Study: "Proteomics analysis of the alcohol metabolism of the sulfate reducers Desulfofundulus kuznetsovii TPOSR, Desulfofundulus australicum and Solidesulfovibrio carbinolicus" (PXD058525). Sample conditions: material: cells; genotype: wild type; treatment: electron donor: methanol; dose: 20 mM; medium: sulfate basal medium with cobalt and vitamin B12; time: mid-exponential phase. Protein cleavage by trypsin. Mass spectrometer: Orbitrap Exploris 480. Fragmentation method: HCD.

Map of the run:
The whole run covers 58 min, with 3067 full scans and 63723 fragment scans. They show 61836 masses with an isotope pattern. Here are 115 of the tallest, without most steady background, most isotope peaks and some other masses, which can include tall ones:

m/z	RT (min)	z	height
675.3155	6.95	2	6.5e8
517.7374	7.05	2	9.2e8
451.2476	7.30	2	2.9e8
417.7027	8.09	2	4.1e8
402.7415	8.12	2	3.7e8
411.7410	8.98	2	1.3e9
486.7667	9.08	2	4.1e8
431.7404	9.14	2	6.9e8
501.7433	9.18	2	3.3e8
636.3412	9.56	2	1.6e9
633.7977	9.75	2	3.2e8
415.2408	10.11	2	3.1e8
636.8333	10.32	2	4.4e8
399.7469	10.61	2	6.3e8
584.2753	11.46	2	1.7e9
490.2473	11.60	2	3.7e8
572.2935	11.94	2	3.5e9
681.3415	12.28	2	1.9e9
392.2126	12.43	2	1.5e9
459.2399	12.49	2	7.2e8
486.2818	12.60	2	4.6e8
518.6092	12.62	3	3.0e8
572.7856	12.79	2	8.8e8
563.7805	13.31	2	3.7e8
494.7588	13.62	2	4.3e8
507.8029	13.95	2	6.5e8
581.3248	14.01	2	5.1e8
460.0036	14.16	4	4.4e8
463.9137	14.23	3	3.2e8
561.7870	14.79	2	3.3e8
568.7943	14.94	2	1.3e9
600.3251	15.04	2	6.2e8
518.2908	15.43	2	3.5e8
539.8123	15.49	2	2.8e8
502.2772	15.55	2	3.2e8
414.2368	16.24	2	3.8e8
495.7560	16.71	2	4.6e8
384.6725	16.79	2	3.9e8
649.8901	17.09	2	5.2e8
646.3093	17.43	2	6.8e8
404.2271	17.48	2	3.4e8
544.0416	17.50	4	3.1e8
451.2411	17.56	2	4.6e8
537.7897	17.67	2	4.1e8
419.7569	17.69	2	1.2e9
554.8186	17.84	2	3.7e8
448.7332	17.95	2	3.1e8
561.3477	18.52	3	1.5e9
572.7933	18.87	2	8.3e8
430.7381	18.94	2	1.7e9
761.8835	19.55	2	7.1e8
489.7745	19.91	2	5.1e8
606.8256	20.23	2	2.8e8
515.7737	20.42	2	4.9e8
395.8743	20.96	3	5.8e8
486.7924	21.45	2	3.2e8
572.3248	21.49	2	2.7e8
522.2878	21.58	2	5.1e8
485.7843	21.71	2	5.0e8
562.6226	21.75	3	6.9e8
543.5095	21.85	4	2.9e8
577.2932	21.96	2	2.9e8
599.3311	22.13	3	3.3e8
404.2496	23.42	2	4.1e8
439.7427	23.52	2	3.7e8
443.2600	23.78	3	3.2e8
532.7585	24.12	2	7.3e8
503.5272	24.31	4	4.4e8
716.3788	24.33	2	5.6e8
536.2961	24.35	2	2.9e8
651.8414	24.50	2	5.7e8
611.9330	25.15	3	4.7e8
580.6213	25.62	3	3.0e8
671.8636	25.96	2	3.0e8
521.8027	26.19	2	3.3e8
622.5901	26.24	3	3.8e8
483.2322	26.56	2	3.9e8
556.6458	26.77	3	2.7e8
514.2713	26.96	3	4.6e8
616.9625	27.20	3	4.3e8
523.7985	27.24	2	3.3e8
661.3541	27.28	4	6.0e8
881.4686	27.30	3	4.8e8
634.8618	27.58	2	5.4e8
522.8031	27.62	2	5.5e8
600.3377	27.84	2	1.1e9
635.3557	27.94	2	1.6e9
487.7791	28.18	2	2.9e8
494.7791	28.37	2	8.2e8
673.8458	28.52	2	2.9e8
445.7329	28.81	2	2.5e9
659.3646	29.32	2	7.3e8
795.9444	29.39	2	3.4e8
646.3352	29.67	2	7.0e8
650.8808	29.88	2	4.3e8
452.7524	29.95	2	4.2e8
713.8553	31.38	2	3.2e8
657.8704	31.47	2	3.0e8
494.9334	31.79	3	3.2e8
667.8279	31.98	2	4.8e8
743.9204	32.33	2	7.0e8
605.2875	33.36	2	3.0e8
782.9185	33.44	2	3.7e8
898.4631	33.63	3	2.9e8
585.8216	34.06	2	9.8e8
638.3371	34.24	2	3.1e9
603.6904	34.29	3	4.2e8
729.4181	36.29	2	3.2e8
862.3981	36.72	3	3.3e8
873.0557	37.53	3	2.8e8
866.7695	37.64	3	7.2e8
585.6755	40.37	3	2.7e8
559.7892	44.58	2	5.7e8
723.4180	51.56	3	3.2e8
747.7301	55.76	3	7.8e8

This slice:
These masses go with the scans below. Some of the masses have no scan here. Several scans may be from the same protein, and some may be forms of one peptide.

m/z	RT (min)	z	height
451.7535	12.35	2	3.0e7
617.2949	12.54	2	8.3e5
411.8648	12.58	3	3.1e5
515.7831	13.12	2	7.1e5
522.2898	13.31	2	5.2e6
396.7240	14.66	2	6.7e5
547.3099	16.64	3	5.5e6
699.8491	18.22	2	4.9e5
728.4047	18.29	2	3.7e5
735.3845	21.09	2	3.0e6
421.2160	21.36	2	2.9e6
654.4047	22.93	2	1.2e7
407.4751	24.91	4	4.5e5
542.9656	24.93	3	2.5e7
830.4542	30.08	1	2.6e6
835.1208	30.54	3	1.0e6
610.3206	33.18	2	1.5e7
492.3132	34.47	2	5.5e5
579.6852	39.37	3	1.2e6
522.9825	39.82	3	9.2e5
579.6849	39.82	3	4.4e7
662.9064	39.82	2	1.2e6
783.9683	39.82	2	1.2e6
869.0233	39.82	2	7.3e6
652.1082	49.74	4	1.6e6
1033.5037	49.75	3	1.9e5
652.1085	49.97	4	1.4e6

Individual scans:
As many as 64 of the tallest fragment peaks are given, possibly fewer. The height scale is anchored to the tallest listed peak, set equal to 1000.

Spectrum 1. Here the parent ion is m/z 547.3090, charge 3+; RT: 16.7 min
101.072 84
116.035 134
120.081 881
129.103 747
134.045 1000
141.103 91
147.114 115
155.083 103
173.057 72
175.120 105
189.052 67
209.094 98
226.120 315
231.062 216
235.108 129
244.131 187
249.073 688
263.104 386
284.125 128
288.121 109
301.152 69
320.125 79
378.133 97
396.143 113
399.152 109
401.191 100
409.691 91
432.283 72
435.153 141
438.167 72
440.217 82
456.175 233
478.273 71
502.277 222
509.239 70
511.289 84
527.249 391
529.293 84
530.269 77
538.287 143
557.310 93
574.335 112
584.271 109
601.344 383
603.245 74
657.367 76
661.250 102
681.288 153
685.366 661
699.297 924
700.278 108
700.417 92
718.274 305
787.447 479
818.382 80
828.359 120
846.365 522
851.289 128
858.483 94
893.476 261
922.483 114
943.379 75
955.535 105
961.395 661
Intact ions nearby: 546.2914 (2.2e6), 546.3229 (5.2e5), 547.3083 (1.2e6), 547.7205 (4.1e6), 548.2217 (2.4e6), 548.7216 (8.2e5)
Potential peptides:
#1 ARIDTQPASVVQQAR (prob. 90%)
Source protein: Uncharacterized protein (C3Y92_06070, A0A4P6HLM1, Solidesulfovibrio carbinolicus)
Ion assignments:
m/z 175.120: y1
m/z 502.277: y4
m/z 601.344: y5
m/z 700.417: y6
m/z 787.447: y7
m/z 858.483: y8
m/z 955.535: y9
m/z 478.273: y9^2
m/z 557.310: b5
m/z 685.366: b6
m/z 922.483: b9-H2O
m/z 101.072: Q immonium

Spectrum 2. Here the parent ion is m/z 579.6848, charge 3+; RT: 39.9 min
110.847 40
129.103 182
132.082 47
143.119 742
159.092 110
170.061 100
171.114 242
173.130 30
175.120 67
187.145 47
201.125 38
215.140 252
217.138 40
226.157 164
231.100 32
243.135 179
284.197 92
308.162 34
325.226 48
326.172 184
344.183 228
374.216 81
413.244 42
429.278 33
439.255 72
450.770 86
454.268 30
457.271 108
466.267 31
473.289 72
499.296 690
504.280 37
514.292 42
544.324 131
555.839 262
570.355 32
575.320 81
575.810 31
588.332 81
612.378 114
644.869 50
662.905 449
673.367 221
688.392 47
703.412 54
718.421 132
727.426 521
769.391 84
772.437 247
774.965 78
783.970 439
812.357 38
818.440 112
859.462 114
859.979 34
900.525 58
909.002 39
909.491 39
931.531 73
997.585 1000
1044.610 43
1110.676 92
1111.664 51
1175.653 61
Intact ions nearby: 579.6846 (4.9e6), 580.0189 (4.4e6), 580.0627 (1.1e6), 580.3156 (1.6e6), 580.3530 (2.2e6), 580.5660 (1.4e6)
Potential peptides:
#1 GIIETLLPKVEAVAQR (prob. 99%)
Source protein: Uncharacterized protein (C3Y92_06070, A0A4P6HLM1, Solidesulfovibrio carbinolicus)
Ion assignments:
m/z 175.120: y1
m/z 374.216: y3
m/z 473.289: y4
m/z 544.324: y5
m/z 673.367: y6
m/z 772.437: y7
m/z 900.525: y8
m/z 450.770: y8^2
m/z 997.585: y9
m/z 499.296: y9^2
m/z 1110.676: y10
m/z 555.839: y10^2
m/z 612.378: y11^2
m/z 662.905: y12^2
m/z 727.426: y13^2
m/z 783.970: y14^2
m/z 171.114: b2
m/z 284.197: b3
m/z 413.244: b4
m/z 514.292: b5
m/z 718.421: y13-H2O^2
m/z 774.965: y14-H2O^2
m/z 143.119: a2
m/z 187.145: internal TL-CO
m/z 215.140: internal TL
m/z 226.157: internal PK
m/z 231.100: internal ET
m/z 243.135: internal IE
m/z 325.226: internal PKV
m/z 326.172: internal IET-H2O
m/z 344.183: internal IET
m/z 454.268: internal PKVE
m/z 457.271: internal IIET
Another precursor seems to contribute: WADKVGGDISIMLLDKASLER/4 at m/z 580.07, with y4 504.280, y5 575.320, y6 703.412, y7 818.440, y8 931.531, y9 1044.610, y10 1175.653

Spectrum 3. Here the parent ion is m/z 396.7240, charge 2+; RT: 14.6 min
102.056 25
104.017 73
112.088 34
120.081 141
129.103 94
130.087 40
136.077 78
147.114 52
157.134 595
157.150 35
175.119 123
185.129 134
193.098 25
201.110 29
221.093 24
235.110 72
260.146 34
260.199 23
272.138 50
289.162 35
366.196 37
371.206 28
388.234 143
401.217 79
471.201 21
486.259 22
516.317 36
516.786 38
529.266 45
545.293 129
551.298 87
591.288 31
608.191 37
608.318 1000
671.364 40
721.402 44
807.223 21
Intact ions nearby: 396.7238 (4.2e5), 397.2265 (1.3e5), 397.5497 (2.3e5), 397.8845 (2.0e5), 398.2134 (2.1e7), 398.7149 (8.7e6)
Potential peptides:
#1 ALGYVNR (prob. 99%)
Source protein: Transcriptional regulator (C3Y92_17830, A0A4P6HPH3, Solidesulfovibrio carbinolicus)
Ion assignments:
m/z 175.119: y1
m/z 289.162: y2
m/z 388.234: y3
m/z 551.298: y4
m/z 608.318: y5
m/z 721.402: y6
m/z 185.129: b2
m/z 272.138: y2-NH3
m/z 371.206: y3-NH3
m/z 591.288: y5-NH3
m/z 157.134: a2
m/z 193.098: internal GY-CO
m/z 221.093: internal GY
m/z 112.088: R-NH3 immonium
m/z 136.077: Y immonium

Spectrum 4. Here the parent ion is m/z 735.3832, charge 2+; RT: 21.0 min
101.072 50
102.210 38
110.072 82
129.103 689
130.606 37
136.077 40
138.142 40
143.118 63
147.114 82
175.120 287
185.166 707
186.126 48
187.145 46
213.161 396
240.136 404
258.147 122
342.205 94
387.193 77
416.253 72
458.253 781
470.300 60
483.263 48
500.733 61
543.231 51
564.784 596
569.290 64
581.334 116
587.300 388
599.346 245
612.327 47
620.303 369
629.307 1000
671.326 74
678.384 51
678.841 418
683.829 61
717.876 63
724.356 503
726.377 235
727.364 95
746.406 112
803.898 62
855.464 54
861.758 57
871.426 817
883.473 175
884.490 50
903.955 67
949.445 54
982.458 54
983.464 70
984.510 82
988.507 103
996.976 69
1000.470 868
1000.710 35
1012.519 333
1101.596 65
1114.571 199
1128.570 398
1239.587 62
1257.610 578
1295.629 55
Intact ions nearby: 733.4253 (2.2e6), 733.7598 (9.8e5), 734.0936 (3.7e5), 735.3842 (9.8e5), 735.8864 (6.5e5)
Potential peptides:
#1 LVEKEFHEPWR (prob. 99%)
Source protein: Uncharacterized protein (C3Y92_06070, A0A4P6HLM1, Solidesulfovibrio carbinolicus)
Ion assignments:
m/z 175.120: y1
m/z 458.253: y3
m/z 587.300: y4
m/z 724.356: y5
m/z 871.426: y6
m/z 1000.470: y7
m/z 500.733: y7^2
m/z 1128.570: y8
m/z 564.784: y8^2
m/z 1257.610: y9
m/z 629.307: y9^2
m/z 678.841: y10^2
m/z 213.161: b2
m/z 342.205: b3
m/z 470.300: b4
m/z 599.346: b5
m/z 746.406: b6
m/z 883.473: b7
m/z 1012.519: b8
m/z 569.290: y4-H2O
m/z 982.458: y7-H2O
m/z 1239.587: y9-H2O
m/z 620.303: y9-H2O^2
m/z 581.334: b5-H2O
m/z 185.166: a2
m/z 726.377: precursor-H2O^2
m/z 240.136: internal EK-H2O
m/z 258.147: internal EK
m/z 110.072: H immonium

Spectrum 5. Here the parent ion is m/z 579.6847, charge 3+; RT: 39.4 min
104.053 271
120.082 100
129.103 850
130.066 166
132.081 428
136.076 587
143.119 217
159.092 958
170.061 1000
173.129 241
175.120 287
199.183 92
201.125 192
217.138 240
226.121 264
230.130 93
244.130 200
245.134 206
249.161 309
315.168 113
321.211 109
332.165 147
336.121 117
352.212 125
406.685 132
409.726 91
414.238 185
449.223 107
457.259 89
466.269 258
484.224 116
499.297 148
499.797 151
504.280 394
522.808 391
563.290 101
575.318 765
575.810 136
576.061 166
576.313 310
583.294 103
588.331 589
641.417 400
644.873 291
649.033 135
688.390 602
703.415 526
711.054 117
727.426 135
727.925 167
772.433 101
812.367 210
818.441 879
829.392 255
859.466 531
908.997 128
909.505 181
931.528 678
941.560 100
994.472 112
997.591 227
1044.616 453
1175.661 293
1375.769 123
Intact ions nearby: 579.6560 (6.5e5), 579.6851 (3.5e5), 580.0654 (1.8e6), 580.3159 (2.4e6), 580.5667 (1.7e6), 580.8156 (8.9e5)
Same precursor as scan 2. The peaks in common include that scan's y1, y7, y9, y9^2 and y13^2.
Potential peptides:
#1 GIIETLLPKVEAVAQR (prob. 90%)
Source protein: Uncharacterized protein (C3Y92_06070, A0A4P6HLM1, Solidesulfovibrio carbinolicus)
Ion assignments:
m/z 175.120: y1
m/z 772.433: y7
m/z 997.591: y9
m/z 499.297: y9^2
m/z 727.426: y13^2
m/z 143.119: a2
m/z 499.797: y9^2 13C
m/z 727.925: y13^2 13C
Another precursor seems to contribute: WADKVGGDISIMLLDKASLER/4 at m/z 580.07, with y4 504.280, y5 575.318, y6 703.415, y7 818.441, b8 829.392, y8 931.528, y9 1044.616, y12 1375.769

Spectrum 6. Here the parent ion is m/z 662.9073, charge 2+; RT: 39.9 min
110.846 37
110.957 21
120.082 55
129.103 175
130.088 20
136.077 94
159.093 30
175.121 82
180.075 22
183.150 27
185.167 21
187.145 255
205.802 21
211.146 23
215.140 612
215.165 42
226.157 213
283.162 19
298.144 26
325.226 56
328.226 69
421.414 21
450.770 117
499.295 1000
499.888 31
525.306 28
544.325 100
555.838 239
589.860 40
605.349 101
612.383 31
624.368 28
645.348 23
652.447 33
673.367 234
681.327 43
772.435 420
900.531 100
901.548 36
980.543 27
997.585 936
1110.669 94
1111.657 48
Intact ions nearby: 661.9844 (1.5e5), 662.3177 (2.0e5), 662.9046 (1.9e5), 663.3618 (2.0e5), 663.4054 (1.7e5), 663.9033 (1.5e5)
Compared with scan 5, the neutral mass is about 412.23 Da lighter. Shared peaks include that scan's y1, y7, y9 and y9^2.
Potential peptides:
#1 TLLPKVEAVAQR (prob. 99%)
Source protein: Uncharacterized protein (C3Y92_06070, A0A4P6HLM1, Solidesulfovibrio carbinolicus)
Ion assignments:
m/z 175.121: y1
m/z 544.325: y5
m/z 673.367: y6
m/z 772.435: y7
m/z 900.531: y8
m/z 450.770: y8^2
m/z 997.585: y9
m/z 499.295: y9^2
m/z 1110.669: y10
m/z 555.838: y10^2
m/z 612.383: y11^2
m/z 215.140: b2
m/z 328.226: b3
m/z 652.447: b6
m/z 187.145: a2
m/z 183.150: internal LP-CO
m/z 211.146: internal LP
m/z 226.157: internal PK
m/z 325.226: internal PKV
m/z 525.306: internal PKVEA

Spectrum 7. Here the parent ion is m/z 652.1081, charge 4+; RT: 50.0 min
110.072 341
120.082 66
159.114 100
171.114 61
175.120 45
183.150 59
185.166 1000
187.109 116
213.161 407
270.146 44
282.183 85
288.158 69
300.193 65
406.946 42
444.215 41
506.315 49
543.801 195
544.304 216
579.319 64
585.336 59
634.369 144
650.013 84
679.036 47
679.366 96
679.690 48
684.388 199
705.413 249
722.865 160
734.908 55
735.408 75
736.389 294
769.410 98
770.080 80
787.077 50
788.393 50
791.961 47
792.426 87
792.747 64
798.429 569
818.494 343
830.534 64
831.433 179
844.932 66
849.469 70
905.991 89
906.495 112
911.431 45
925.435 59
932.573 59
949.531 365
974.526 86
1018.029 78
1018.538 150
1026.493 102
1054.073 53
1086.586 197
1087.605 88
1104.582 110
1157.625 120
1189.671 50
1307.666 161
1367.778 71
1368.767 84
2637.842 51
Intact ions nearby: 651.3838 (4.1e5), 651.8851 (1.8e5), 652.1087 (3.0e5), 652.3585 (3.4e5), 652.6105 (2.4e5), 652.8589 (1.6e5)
Potential peptides:
#1 IVSVTASHNDLTPLAHMLAQALFR (prob. 98%)
Source protein: Uncharacterized protein (C3Y92_06070, A0A4P6HLM1, Solidesulfovibrio carbinolicus)
Ion assignments:
m/z 175.120: y1
m/z 506.315: y4
m/z 634.369: y5
m/z 705.413: y6
m/z 818.494: y7
m/z 949.531: y8
m/z 1086.586: y9
m/z 543.801: y9^2
m/z 1157.625: y10
m/z 579.319: y10^2
m/z 1367.778: y12
m/z 684.388: y12^2
m/z 734.908: y13^2
m/z 905.991: y16^2
m/z 974.526: y17^2
m/z 650.013: y17^3
m/z 1018.029: y18^2
m/z 679.036: y18^3
m/z 736.389: y20^3
m/z 769.410: y21^3
m/z 798.429: y22^3
m/z 831.433: y23^3
m/z 213.161: b2
m/z 300.193: b3
m/z 282.183: b3-H2O
m/z 185.166: a2
m/z 159.114: internal VS-CO
m/z 187.109: internal VS
m/z 270.146: internal SVT-H2O
m/z 288.158: internal SVT
m/z 444.215: internal NDLT
m/z 110.072: H immonium
m/z 120.082: F immonium
m/z 544.304: y9^2 13C
m/z 679.366: y18^3 13C
m/z 735.408: y13^2 13C
m/z 906.495: y16^2 13C
m/z 1018.538: y18^2 13C

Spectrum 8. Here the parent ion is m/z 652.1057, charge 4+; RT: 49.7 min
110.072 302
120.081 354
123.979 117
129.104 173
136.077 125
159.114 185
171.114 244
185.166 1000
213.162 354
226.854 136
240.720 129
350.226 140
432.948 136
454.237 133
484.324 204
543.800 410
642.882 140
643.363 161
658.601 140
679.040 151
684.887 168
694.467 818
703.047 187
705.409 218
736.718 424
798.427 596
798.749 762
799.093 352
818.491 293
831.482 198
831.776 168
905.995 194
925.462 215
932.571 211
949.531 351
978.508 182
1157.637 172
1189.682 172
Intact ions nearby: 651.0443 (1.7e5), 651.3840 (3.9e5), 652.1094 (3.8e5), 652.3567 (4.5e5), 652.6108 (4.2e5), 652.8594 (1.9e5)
Same precursor as scan 7 and at about the same time. Shared peaks include that scan's y6, y7, y8, y9^2, y10, y16^2, y18^3 and y22^3.
Potential peptides:
#1 IVSVTASHNDLTPLAHMLAQALFR (prob. 90%)
Source protein: Uncharacterized protein (C3Y92_06070, A0A4P6HLM1, Solidesulfovibrio carbinolicus)
Ion assignments:
m/z 705.409: y6
m/z 818.491: y7
m/z 949.531: y8
m/z 543.800: y9^2
m/z 1157.637: y10
m/z 905.995: y16^2
m/z 679.040: y18^3
m/z 798.427: y22^3
m/z 213.162: b2
m/z 185.166: a2
m/z 110.072: H immonium
m/z 120.081: F immonium

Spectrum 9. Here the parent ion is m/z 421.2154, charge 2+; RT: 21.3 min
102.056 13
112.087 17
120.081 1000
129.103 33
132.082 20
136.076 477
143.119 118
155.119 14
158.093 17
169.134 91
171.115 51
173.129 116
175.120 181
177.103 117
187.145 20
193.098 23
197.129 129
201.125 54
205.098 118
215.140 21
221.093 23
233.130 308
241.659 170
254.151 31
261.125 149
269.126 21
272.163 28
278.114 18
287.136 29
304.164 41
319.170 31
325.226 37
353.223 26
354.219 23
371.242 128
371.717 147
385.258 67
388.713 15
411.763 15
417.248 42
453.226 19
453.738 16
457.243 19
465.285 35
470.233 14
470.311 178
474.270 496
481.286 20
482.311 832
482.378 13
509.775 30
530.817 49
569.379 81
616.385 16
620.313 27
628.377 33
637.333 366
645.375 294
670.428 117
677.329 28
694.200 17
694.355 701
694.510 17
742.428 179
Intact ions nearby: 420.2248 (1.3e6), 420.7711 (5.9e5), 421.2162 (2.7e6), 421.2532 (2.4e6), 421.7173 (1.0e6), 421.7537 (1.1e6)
Potential peptides:
#1 FGYGIER (prob. 98%)
Source protein: Transcriptional regulator (C3Y92_17830, A0A4P6HPH3, Solidesulfovibrio carbinolicus)
Ion assignments:
m/z 175.120: y1
m/z 304.164: y2
m/z 417.248: y3
m/z 474.270: y4
m/z 637.333: y5
m/z 319.170: y5^2
m/z 694.355: y6
m/z 205.098: b2
m/z 158.093: y1-NH3
m/z 287.136: y2-NH3
m/z 457.243: y4-NH3
m/z 620.313: y5-NH3
m/z 677.329: y6-NH3
m/z 177.103: a2
m/z 193.098: internal GY-CO
m/z 221.093: internal GY
m/z 278.114: internal GYG
m/z 102.056: E immonium
m/z 112.087: R-NH3 immonium
m/z 120.081: F immonium
m/z 136.076: Y immonium
Another precursor seems to contribute: GLTVVPVR/2 at m/z 420.77, with b2 171.115, b3 272.163, y3 371.242, y4 470.311, y5 569.379, y6 670.428

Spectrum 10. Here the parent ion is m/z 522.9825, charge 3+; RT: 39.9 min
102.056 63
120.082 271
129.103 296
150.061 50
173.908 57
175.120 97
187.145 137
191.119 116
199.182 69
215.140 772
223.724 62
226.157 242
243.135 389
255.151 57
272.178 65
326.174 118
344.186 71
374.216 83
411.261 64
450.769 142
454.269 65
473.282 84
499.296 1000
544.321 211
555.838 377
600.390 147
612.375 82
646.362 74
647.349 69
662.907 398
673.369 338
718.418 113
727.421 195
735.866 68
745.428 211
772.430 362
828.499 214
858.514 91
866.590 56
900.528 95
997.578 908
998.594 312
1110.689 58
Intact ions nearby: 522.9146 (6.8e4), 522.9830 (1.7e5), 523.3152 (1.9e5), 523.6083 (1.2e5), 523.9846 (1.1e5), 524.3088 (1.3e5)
Compared with scan 5, the neutral mass is about 170.11 Da lighter. Shared peaks include that scan's y1, y7, y9, y9^2 and y13^2.
Potential peptides:
#1 IETLLPKVEAVAQR (prob. 99%)
Source protein: Uncharacterized protein (C3Y92_06070, A0A4P6HLM1, Solidesulfovibrio carbinolicus)
Ion assignments:
m/z 175.120: y1
m/z 374.216: y3
m/z 473.282: y4
m/z 544.321: y5
m/z 673.369: y6
m/z 772.430: y7
m/z 900.528: y8
m/z 450.769: y8^2
m/z 997.578: y9
m/z 499.296: y9^2
m/z 555.838: y10^2
m/z 612.375: y11^2
m/z 662.907: y12^2
m/z 727.421: y13^2
m/z 243.135: b2
m/z 344.186: b3
m/z 718.418: y13-H2O^2
m/z 326.174: b3-H2O
m/z 215.140: a2
m/z 226.157: internal PK
m/z 454.269: internal PKVE
m/z 102.056: E immonium

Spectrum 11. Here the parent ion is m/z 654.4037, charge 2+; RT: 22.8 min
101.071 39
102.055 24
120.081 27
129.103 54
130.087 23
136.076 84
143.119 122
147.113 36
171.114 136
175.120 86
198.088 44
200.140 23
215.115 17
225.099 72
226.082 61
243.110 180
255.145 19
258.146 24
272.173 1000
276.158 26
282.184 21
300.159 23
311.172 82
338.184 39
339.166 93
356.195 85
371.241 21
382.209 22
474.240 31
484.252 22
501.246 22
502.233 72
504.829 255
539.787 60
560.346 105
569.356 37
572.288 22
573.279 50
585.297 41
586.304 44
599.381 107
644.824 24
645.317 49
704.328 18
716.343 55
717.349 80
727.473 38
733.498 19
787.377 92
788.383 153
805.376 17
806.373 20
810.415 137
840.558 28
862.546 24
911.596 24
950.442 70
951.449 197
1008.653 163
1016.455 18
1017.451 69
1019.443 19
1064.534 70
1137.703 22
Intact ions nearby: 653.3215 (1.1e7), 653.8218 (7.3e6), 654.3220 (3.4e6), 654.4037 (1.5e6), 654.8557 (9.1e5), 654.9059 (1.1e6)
Potential peptides:
#1 AVEPALKPLIEK (prob. 99%)
Source protein: Uncharacterized protein (C3Y92_06070, A0A4P6HLM1, Solidesulfovibrio carbinolicus)
Ion assignments:
m/z 147.113: y1
m/z 276.158: y2
m/z 599.381: y5
m/z 727.473: y6
m/z 840.558: y7
m/z 911.596: y8
m/z 1008.653: y9
m/z 504.829: y9^2
m/z 1137.703: y10
m/z 569.356: y10^2
m/z 171.114: b2
m/z 300.159: b3
m/z 129.103: y1-H2O
m/z 130.087: y1-NH3
m/z 258.146: y2-H2O
m/z 560.346: y10-H2O^2
m/z 143.119: a2
m/z 282.184: internal PAL
m/z 102.055: E immonium
Another precursor seems to contribute: QNIYAMTPDPR/2 at m/z 653.32, with y1 175.120, b2 243.110, y2 272.173, b3 356.195, y4 484.252, y6 716.343, y7 787.377, y8 950.442

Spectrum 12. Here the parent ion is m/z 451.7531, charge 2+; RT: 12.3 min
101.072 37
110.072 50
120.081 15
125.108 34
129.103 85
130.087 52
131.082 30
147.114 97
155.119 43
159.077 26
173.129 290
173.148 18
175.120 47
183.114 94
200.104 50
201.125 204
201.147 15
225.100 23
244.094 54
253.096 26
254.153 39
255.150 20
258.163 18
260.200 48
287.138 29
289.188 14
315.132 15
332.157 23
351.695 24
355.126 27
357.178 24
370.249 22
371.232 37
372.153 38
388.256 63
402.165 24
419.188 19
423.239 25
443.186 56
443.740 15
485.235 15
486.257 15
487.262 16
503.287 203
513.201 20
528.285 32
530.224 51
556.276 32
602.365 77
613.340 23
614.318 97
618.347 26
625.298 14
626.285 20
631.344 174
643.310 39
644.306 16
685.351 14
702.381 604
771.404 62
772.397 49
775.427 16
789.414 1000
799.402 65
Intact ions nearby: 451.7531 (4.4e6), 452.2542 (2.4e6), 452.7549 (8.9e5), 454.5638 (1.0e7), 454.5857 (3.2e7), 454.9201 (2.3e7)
Potential peptides:
#1 LSAQDQIK (prob. 99%)
Source protein: Uncharacterized protein (C3Y92_06070, A0A4P6HLM1, Solidesulfovibrio carbinolicus)
Ion assignments:
m/z 147.114: y1
m/z 260.200: y2
m/z 388.256: y3
m/z 503.287: y4
m/z 631.344: y5
m/z 702.381: y6
m/z 351.695: y6^2
m/z 789.414: y7
m/z 201.125: b2
m/z 643.310: b6
m/z 129.103: y1-H2O
m/z 130.087: y1-NH3
m/z 370.249: y3-H2O
m/z 371.232: y3-NH3
m/z 486.257: y4-NH3
m/z 613.340: y5-H2O
m/z 614.318: y5-NH3
m/z 685.351: y6-NH3
m/z 771.404: y7-H2O
m/z 183.114: b2-H2O
m/z 254.153: b3-H2O
m/z 625.298: b6-H2O
m/z 626.285: b6-NH3
m/z 173.129: a2
m/z 131.082: internal SA-CO
m/z 159.077: internal SA
m/z 200.104: internal AQ
m/z 244.094: internal QD
m/z 287.138: internal SAQ
m/z 315.132: internal AQD
m/z 357.178: internal DQI
m/z 372.153: internal QDQ
m/z 402.165: internal SAQD
m/z 485.235: internal QDQI
m/z 101.072: Q immonium

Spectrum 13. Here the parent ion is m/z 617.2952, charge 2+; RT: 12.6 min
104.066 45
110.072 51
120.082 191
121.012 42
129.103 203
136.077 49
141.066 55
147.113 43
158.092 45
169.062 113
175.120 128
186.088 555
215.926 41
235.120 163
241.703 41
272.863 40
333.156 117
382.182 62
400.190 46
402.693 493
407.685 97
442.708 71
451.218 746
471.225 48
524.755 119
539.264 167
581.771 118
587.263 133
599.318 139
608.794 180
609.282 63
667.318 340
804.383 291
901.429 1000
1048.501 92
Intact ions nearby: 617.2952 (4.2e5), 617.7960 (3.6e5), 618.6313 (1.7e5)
Potential peptides:
#1 ANFPHQNSYR (prob. 99%)
Source protein: Transcriptional regulator (C3Y92_17830, A0A4P6HPH3, Solidesulfovibrio carbinolicus)
Ion assignments:
m/z 175.120: y1
m/z 539.264: y4
m/z 667.318: y5
m/z 804.383: y6
m/z 402.693: y6^2
m/z 901.429: y7
m/z 451.218: y7^2
m/z 1048.501: y8
m/z 524.755: y8^2
m/z 581.771: y9^2
m/z 186.088: b2
m/z 333.156: b3
m/z 442.708: y7-NH3^2
m/z 169.062: b2-NH3
m/z 158.092: a2
m/z 235.120: internal PH
m/z 110.072: H immonium
m/z 120.082: F immonium
m/z 136.077: Y immonium

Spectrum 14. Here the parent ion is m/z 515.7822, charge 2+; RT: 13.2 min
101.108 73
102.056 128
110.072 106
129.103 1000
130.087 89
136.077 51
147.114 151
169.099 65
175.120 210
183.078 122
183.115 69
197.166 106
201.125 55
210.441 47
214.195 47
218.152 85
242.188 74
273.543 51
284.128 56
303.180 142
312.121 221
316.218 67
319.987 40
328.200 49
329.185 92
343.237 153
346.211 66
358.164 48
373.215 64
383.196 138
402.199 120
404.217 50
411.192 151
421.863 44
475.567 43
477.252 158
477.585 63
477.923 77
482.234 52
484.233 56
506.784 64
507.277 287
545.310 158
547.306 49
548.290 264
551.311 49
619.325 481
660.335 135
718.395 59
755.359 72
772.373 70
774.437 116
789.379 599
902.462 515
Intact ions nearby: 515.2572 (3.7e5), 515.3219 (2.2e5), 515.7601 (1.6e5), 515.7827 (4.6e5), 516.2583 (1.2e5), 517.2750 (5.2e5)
Potential peptides:
#1 KLEDLEQR (prob. 99%)
Source protein: Phenylacetate-coenzyme A ligase (SAMN02745219_02953, A0A1M6KRF4, Desulfofundulus thermosubterraneus)
Ion assignments:
m/z 175.120: y1
m/z 303.180: y2
m/z 545.310: y4
m/z 660.335: y5
m/z 789.379: y6
m/z 902.462: y7
m/z 242.188: b2
m/z 101.108: a1
m/z 214.195: a2
m/z 343.237: a3
m/z 358.164: internal LED
m/z 102.056: E immonium

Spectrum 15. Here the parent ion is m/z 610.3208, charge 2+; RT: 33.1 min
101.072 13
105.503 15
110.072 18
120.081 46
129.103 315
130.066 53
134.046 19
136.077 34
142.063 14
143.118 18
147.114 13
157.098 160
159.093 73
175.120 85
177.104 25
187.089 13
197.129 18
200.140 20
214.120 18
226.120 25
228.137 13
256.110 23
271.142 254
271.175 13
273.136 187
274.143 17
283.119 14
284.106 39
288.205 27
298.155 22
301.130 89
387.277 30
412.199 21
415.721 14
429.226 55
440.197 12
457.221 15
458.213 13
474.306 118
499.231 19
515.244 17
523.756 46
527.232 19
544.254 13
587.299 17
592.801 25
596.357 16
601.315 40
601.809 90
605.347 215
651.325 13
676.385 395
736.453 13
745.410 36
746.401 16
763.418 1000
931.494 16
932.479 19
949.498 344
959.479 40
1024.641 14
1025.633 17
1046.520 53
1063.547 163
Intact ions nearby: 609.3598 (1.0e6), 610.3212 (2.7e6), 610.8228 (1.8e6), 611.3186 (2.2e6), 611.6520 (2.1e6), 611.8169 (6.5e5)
Potential peptides:
#1 GVNWSAMSVIR (prob. 99%)
Source protein: Uncharacterized protein (C3Y92_06070, A0A4P6HLM1, Solidesulfovibrio carbinolicus)
Ion assignments:
m/z 175.120: y1
m/z 288.205: y2
m/z 387.277: y3
m/z 474.306: y4
m/z 605.347: y5
m/z 676.385: y6
m/z 763.418: y7
m/z 949.498: y8
m/z 1063.547: y9
m/z 157.098: b2
m/z 271.142: b3
m/z 457.221: b4
m/z 544.254: b5
m/z 271.175: y2-NH3
m/z 745.410: y7-H2O
m/z 931.494: y8-H2O
m/z 932.479: y8-NH3
m/z 1046.520: y9-NH3
m/z 523.756: y9-NH3^2
m/z 440.197: b4-NH3
m/z 527.232: b5-NH3
m/z 129.103: a2
m/z 429.226: a4
m/z 601.315: precursor-H2O^2
m/z 601.809: precursor-NH3^2
m/z 214.120: internal VN
m/z 273.136: internal NW-CO
m/z 301.130: internal NW
m/z 159.093: W immonium

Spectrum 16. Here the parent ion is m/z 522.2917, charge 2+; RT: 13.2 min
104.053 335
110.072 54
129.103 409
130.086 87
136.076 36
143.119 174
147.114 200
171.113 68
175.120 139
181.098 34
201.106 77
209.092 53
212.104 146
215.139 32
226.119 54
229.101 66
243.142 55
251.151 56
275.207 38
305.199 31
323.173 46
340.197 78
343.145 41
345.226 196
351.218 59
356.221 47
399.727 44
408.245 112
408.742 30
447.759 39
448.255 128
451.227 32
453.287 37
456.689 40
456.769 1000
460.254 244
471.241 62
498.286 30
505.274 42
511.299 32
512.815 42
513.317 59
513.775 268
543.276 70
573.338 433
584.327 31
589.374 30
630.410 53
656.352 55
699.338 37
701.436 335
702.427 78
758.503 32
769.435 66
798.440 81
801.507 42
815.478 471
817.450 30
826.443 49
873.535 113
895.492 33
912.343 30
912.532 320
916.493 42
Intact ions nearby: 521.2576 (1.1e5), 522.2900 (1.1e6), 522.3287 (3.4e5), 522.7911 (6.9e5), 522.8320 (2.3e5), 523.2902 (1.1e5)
Potential peptides:
#1 MPNKIDAVR (prob. 99%)
Source protein: Uncharacterized protein (C3Y92_06070, A0A4P6HLM1, Solidesulfovibrio carbinolicus)
Ion assignments:
m/z 175.120: y1
m/z 345.226: y3
m/z 460.254: y4
m/z 573.338: y5
m/z 701.436: y6
m/z 351.218: y6^2
m/z 815.478: y7
m/z 408.245: y7^2
m/z 912.532: y8
m/z 456.769: y8^2
m/z 229.101: b2
m/z 343.145: b3
m/z 471.241: b4
m/z 584.327: b5
m/z 399.727: y7-NH3^2
m/z 447.759: y8-H2O^2
m/z 448.255: y8-NH3^2
m/z 201.106: a2
m/z 513.775: precursor-NH3^2
m/z 143.119: internal AV-CO
m/z 171.113: internal AV
m/z 212.104: internal PN
m/z 453.287: internal PNKI
m/z 104.053: M immonium

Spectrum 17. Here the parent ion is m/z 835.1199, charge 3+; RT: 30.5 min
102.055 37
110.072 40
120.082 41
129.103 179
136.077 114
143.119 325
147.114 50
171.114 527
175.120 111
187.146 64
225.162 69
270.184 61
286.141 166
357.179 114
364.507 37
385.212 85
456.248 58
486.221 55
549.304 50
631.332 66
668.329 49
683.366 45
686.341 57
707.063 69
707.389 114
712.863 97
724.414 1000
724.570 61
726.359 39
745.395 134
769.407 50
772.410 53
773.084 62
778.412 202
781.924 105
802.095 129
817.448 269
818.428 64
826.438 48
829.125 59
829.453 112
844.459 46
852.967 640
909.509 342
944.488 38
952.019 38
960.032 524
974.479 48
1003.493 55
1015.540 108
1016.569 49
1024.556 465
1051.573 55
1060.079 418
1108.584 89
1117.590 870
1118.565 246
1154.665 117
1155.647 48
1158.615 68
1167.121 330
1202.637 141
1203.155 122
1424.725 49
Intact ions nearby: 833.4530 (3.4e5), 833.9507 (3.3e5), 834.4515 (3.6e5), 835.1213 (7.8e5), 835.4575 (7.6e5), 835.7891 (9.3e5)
Potential peptides:
#1 VAVDAETIAAN(deam)HRPLEQQLASLR (prob. 90%)
Source protein: Transcriptional regulator (C3Y92_17830, A0A4P6HPH3, Solidesulfovibrio carbinolicus)
Ion assignments:
m/z 175.120: y1
m/z 1154.665: y10
m/z 724.414: y12^2
m/z 781.924: y13^2
m/z 817.448: y14^2
m/z 852.967: y15^2
m/z 909.509: y16^2
m/z 960.032: y17^2
m/z 1024.556: y18^2
m/z 1060.079: y19^2
m/z 1117.590: y20^2
m/z 745.395: y20^3
m/z 1167.121: y21^2
m/z 1202.637: y22^2
m/z 802.095: y22^3
m/z 171.114: b2
m/z 270.184: b3
m/z 385.212: b4
m/z 456.248: b5
m/z 686.341: b7
m/z 1108.584: b21^2
m/z 844.459: y15-NH3^2
m/z 1015.540: y18-H2O^2
m/z 1051.573: y19-NH3^2
m/z 1158.615: y21-NH3^2
m/z 668.329: b7-H2O
m/z 143.119: a2
m/z 829.125: precursor-H2O^3
m/z 829.453: precursor-NH3^3
m/z 286.141: internal AVD
m/z 357.179: internal AVDA
m/z 102.055: E immonium
m/z 110.072: H immonium

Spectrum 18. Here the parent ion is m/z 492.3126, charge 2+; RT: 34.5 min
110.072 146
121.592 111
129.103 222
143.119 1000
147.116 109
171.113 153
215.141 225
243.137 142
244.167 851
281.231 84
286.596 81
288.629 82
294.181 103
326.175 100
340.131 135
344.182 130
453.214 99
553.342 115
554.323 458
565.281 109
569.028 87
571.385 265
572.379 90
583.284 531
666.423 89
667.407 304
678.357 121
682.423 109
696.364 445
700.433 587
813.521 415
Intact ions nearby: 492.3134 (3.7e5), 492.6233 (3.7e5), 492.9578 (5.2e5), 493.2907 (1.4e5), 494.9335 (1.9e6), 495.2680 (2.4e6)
Potential peptides:
#1 GIIETLLPK (prob. 90%)
Source protein: Uncharacterized protein (C3Y92_06070, A0A4P6HLM1, Solidesulfovibrio carbinolicus)
Ion assignments:
m/z 147.116: y1
m/z 244.167: y2
m/z 571.385: y5
m/z 700.433: y6
m/z 813.521: y7
m/z 171.113: b2
m/z 129.103: y1-H2O
m/z 682.423: y6-H2O
m/z 143.119: a2
m/z 215.141: internal TL
m/z 243.137: internal IE
m/z 326.175: internal IET-H2O
m/z 344.182: internal IET

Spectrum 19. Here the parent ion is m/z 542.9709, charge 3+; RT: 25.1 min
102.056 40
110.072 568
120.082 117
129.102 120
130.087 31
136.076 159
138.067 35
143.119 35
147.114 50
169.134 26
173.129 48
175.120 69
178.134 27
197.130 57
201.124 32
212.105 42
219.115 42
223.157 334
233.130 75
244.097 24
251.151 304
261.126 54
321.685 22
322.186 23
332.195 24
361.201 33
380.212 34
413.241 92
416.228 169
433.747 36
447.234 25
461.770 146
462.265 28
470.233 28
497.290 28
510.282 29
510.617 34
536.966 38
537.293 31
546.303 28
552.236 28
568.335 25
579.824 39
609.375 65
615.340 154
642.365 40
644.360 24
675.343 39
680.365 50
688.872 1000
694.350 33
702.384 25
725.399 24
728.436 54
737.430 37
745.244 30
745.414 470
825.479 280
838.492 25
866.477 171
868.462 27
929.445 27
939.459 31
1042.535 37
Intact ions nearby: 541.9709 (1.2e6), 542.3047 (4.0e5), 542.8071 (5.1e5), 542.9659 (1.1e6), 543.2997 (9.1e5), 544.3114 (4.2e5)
Potential peptides:
#1 HLFAVIDREVANSR (prob. 90%)
Source protein: Uncharacterized protein (C3Y92_06070, A0A4P6HLM1, Solidesulfovibrio carbinolicus)
Ion assignments:
m/z 175.120: y1
m/z 447.234: y4
m/z 546.303: y5
m/z 675.343: y6
m/z 416.228: y7^2
m/z 579.824: y10^2
m/z 615.340: y11^2
m/z 688.872: y12^2
m/z 745.414: y13^2
m/z 251.151: b2
m/z 929.445: y8-NH3
m/z 1042.535: y9-NH3
m/z 680.365: y12-NH3^2
m/z 380.212: b3-H2O
m/z 223.157: a2
m/z 536.966: precursor-H2O^3
m/z 537.293: precursor-NH3^3
m/z 219.115: internal FA
m/z 102.056: E immonium
m/z 110.072: H immonium
m/z 120.082: F immonium

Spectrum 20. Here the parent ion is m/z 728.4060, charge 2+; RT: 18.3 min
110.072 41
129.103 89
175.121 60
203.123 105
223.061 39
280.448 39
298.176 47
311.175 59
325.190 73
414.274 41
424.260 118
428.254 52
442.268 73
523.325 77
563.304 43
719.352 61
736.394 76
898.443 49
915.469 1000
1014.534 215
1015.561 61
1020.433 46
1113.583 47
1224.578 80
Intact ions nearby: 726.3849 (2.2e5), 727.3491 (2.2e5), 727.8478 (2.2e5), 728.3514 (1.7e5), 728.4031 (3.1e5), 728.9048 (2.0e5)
Potential peptides:
#1 LGATVVPVSGGNTQR (prob. 90%)
Source protein: Phenylacetate-coenzyme A ligase (SAMN02745219_02953, A0A1M6KRF4, Desulfofundulus thermosubterraneus)
Ion assignments:
m/z 175.121: y1
m/z 719.352: y7
m/z 915.469: y9
m/z 1014.534: y10
m/z 1113.583: y11
m/z 442.268: b5
m/z 898.443: y9-NH3
m/z 325.190: b4-H2O
m/z 424.260: b5-H2O
m/z 523.325: b6-H2O
m/z 414.274: a5

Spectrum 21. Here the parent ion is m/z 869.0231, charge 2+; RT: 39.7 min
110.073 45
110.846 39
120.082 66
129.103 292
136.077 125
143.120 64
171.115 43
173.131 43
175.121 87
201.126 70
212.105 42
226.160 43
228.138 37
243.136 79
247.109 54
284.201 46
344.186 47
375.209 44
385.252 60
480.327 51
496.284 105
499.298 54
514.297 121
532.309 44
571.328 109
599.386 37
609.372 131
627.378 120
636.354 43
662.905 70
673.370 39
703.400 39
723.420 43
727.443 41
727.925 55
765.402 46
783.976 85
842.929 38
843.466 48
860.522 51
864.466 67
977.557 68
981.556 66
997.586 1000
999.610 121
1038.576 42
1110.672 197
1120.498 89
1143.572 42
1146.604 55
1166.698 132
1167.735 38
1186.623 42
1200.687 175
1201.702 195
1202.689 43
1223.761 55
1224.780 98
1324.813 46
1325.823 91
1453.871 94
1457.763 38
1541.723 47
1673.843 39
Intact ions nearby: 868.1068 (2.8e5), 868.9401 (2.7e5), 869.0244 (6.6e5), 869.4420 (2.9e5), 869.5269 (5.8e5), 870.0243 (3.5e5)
Same neutral mass as scan 5, at another charge and at about the same time. Shared peaks include that scan's y1, y9, y9^2 and y13^2.
Potential peptides:
#1 GIIETLLPKVEAVAQR (prob. 99%)
Source protein: Uncharacterized protein (C3Y92_06070, A0A4P6HLM1, Solidesulfovibrio carbinolicus)
Ion assignments:
m/z 175.121: y1
m/z 673.370: y6
m/z 997.586: y9
m/z 499.298: y9^2
m/z 1110.672: y10
m/z 1223.761: y11
m/z 1324.813: y12
m/z 662.905: y12^2
m/z 1453.871: y13
m/z 727.443: y13^2
m/z 783.976: y14^2
m/z 171.115: b2
m/z 284.201: b3
m/z 514.297: b5
m/z 627.378: b6
m/z 496.284: b5-H2O
m/z 609.372: b6-H2O
m/z 143.120: a2
m/z 599.386: a6
m/z 860.522: precursor-NH3^2
m/z 226.160: internal PK
m/z 243.136: internal IE
m/z 344.186: internal IET

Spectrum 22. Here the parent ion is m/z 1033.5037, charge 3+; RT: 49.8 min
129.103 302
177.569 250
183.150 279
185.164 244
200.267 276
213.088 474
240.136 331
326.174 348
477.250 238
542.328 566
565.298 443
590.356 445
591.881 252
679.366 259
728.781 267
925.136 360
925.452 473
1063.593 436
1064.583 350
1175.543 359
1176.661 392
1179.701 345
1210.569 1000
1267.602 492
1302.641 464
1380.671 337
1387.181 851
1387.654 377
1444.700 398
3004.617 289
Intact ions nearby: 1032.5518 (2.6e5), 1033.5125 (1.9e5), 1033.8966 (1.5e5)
Potential peptides:
#1 LPDPAAIAEQ(deam)EEIGDRSSEFAFAFDLMK (prob. 20%)
#2 LPDPAAIAEQEEIGDRSSEFAFAFDLMK isolated at M+1 (prob. 20%)
#3 anything else (prob. 60%)
The extra dalton could be deamidation or an isotope peak.
Source protein: Uncharacterized protein (C3Y92_06070, A0A4P6HLM1, Solidesulfovibrio carbinolicus), if the peptide is right
Ion assignments for the first candidate:
m/z 1175.543: y20^2
m/z 1267.602: y22^2
m/z 1387.181: y25^2
m/z 326.174: b3
m/z 565.298: b6
m/z 129.103: y1-H2O
m/z 925.452: y8-NH3
m/z 183.150: a2
m/z 240.136: internal PAA

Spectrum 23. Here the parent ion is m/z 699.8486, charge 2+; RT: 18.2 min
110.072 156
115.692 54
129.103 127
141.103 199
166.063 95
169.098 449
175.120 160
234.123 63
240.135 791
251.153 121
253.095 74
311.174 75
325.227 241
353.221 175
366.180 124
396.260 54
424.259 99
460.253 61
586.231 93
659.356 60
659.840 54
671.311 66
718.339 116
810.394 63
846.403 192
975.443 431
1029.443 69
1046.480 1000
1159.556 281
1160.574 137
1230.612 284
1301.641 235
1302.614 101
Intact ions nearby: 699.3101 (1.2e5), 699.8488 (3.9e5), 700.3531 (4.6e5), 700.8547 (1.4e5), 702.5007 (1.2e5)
Potential peptides:
#1 PAAIAEQEEIGDR (prob. 99%)
Source protein: Uncharacterized protein (C3Y92_06070, A0A4P6HLM1, Solidesulfovibrio carbinolicus)
Ion assignments:
m/z 175.120: y1
m/z 460.253: y4
m/z 718.339: y6
m/z 846.403: y7
m/z 975.443: y8
m/z 1046.480: y9
m/z 1159.556: y10
m/z 1230.612: y11
m/z 1301.641: y12
m/z 169.098: b2
m/z 240.135: b3
m/z 353.221: b4
m/z 424.259: b5
m/z 810.394: b8
m/z 1029.443: y9-NH3
m/z 141.103: a2
m/z 325.227: a4
m/z 396.260: a5

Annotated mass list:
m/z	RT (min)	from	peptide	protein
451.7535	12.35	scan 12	LSAQDQIK	Uncharacterized protein (A0A4P6HLM1)
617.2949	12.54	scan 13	ANFPHQNSYR	Transcriptional regulator (A0A4P6HPH3)
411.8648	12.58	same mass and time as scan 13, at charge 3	ANFPHQNSYR	Transcriptional regulator (A0A4P6HPH3)
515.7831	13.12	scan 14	KLEDLEQR	Phenylacetate-coenzyme A ligase (A0A1M6KRF4)
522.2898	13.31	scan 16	MPNKIDAVR	Uncharacterized protein (A0A4P6HLM1)
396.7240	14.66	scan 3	ALGYVNR	Transcriptional regulator (A0A4P6HPH3)
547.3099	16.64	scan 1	ARIDTQPASVVQQAR	Uncharacterized protein (A0A4P6HLM1)
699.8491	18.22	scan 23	PAAIAEQEEIGDR	Uncharacterized protein (A0A4P6HLM1)
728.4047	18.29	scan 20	LGATVVPVSGGNTQR	Phenylacetate-coenzyme A ligase (A0A1M6KRF4)
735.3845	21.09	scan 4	LVEKEFHEPWR	Uncharacterized protein (A0A4P6HLM1)
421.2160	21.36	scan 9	FGYGIER	Transcriptional regulator (A0A4P6HPH3)
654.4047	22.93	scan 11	AVEPALKPLIEK	Uncharacterized protein (A0A4P6HLM1)
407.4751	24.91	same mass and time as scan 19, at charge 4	HLFAVIDREVANSR	Uncharacterized protein (A0A4P6HLM1)
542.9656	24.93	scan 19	HLFAVIDREVANSR	Uncharacterized protein (A0A4P6HLM1)
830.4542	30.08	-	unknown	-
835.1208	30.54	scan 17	VAVDAETIAAN(deam)HRPLEQQLASLR	Transcriptional regulator (A0A4P6HPH3)
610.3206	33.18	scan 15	GVNWSAMSVIR	Uncharacterized protein (A0A4P6HLM1)
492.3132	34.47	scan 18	GIIETLLPK	Uncharacterized protein (A0A4P6HLM1)
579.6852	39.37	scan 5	GIIETLLPKVEAVAQR	Uncharacterized protein (A0A4P6HLM1)
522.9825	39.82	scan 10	IETLLPKVEAVAQR	Uncharacterized protein (A0A4P6HLM1)
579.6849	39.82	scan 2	GIIETLLPKVEAVAQR	Uncharacterized protein (A0A4P6HLM1)
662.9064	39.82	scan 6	TLLPKVEAVAQR	Uncharacterized protein (A0A4P6HLM1)
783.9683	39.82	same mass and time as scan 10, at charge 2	IETLLPKVEAVAQR	Uncharacterized protein (A0A4P6HLM1)
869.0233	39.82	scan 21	GIIETLLPKVEAVAQR	Uncharacterized protein (A0A4P6HLM1)
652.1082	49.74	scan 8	IVSVTASHNDLTPLAHMLAQALFR	Uncharacterized protein (A0A4P6HLM1)
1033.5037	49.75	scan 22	LPDPAAIAEQ(deam)EEIGDRSSEFAFAFDLMK (only a guess)	Uncharacterized protein (A0A4P6HLM1), if the peptide is right
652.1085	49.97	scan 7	IVSVTASHNDLTPLAHMLAQALFR	Uncharacterized protein (A0A4P6HLM1)

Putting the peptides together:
- Scans 1, 2, 4, 5, 6, 7, 8, 10, 11, 12, 15, 16, 18, 19, 21 and 23: 13 peptides of Uncharacterized protein (C3Y92_06070, A0A4P6HLM1, Solidesulfovibrio carbinolicus). These scans cover residues 9-19, 25-36, 70-93, 102-109, 122-152, 201-214, 266-278, 319-327 and 356-366 of its 381 residues. Scan 22 may belong here too.
- Scans 3, 9, 13 and 17: 4 peptides of Transcriptional regulator (C3Y92_17830, A0A4P6HPH3, Solidesulfovibrio carbinolicus). These scans cover residues 174-196, 331-340 and 350-363 of its 394 residues.
- Scans 14 and 20: 2 peptides of Phenylacetate-coenzyme A ligase (SAMN02745219_02953, A0A1M6KRF4, Desulfofundulus thermosubterraneus). These scans cover residues 151-165 and 386-393 of its 432 residues.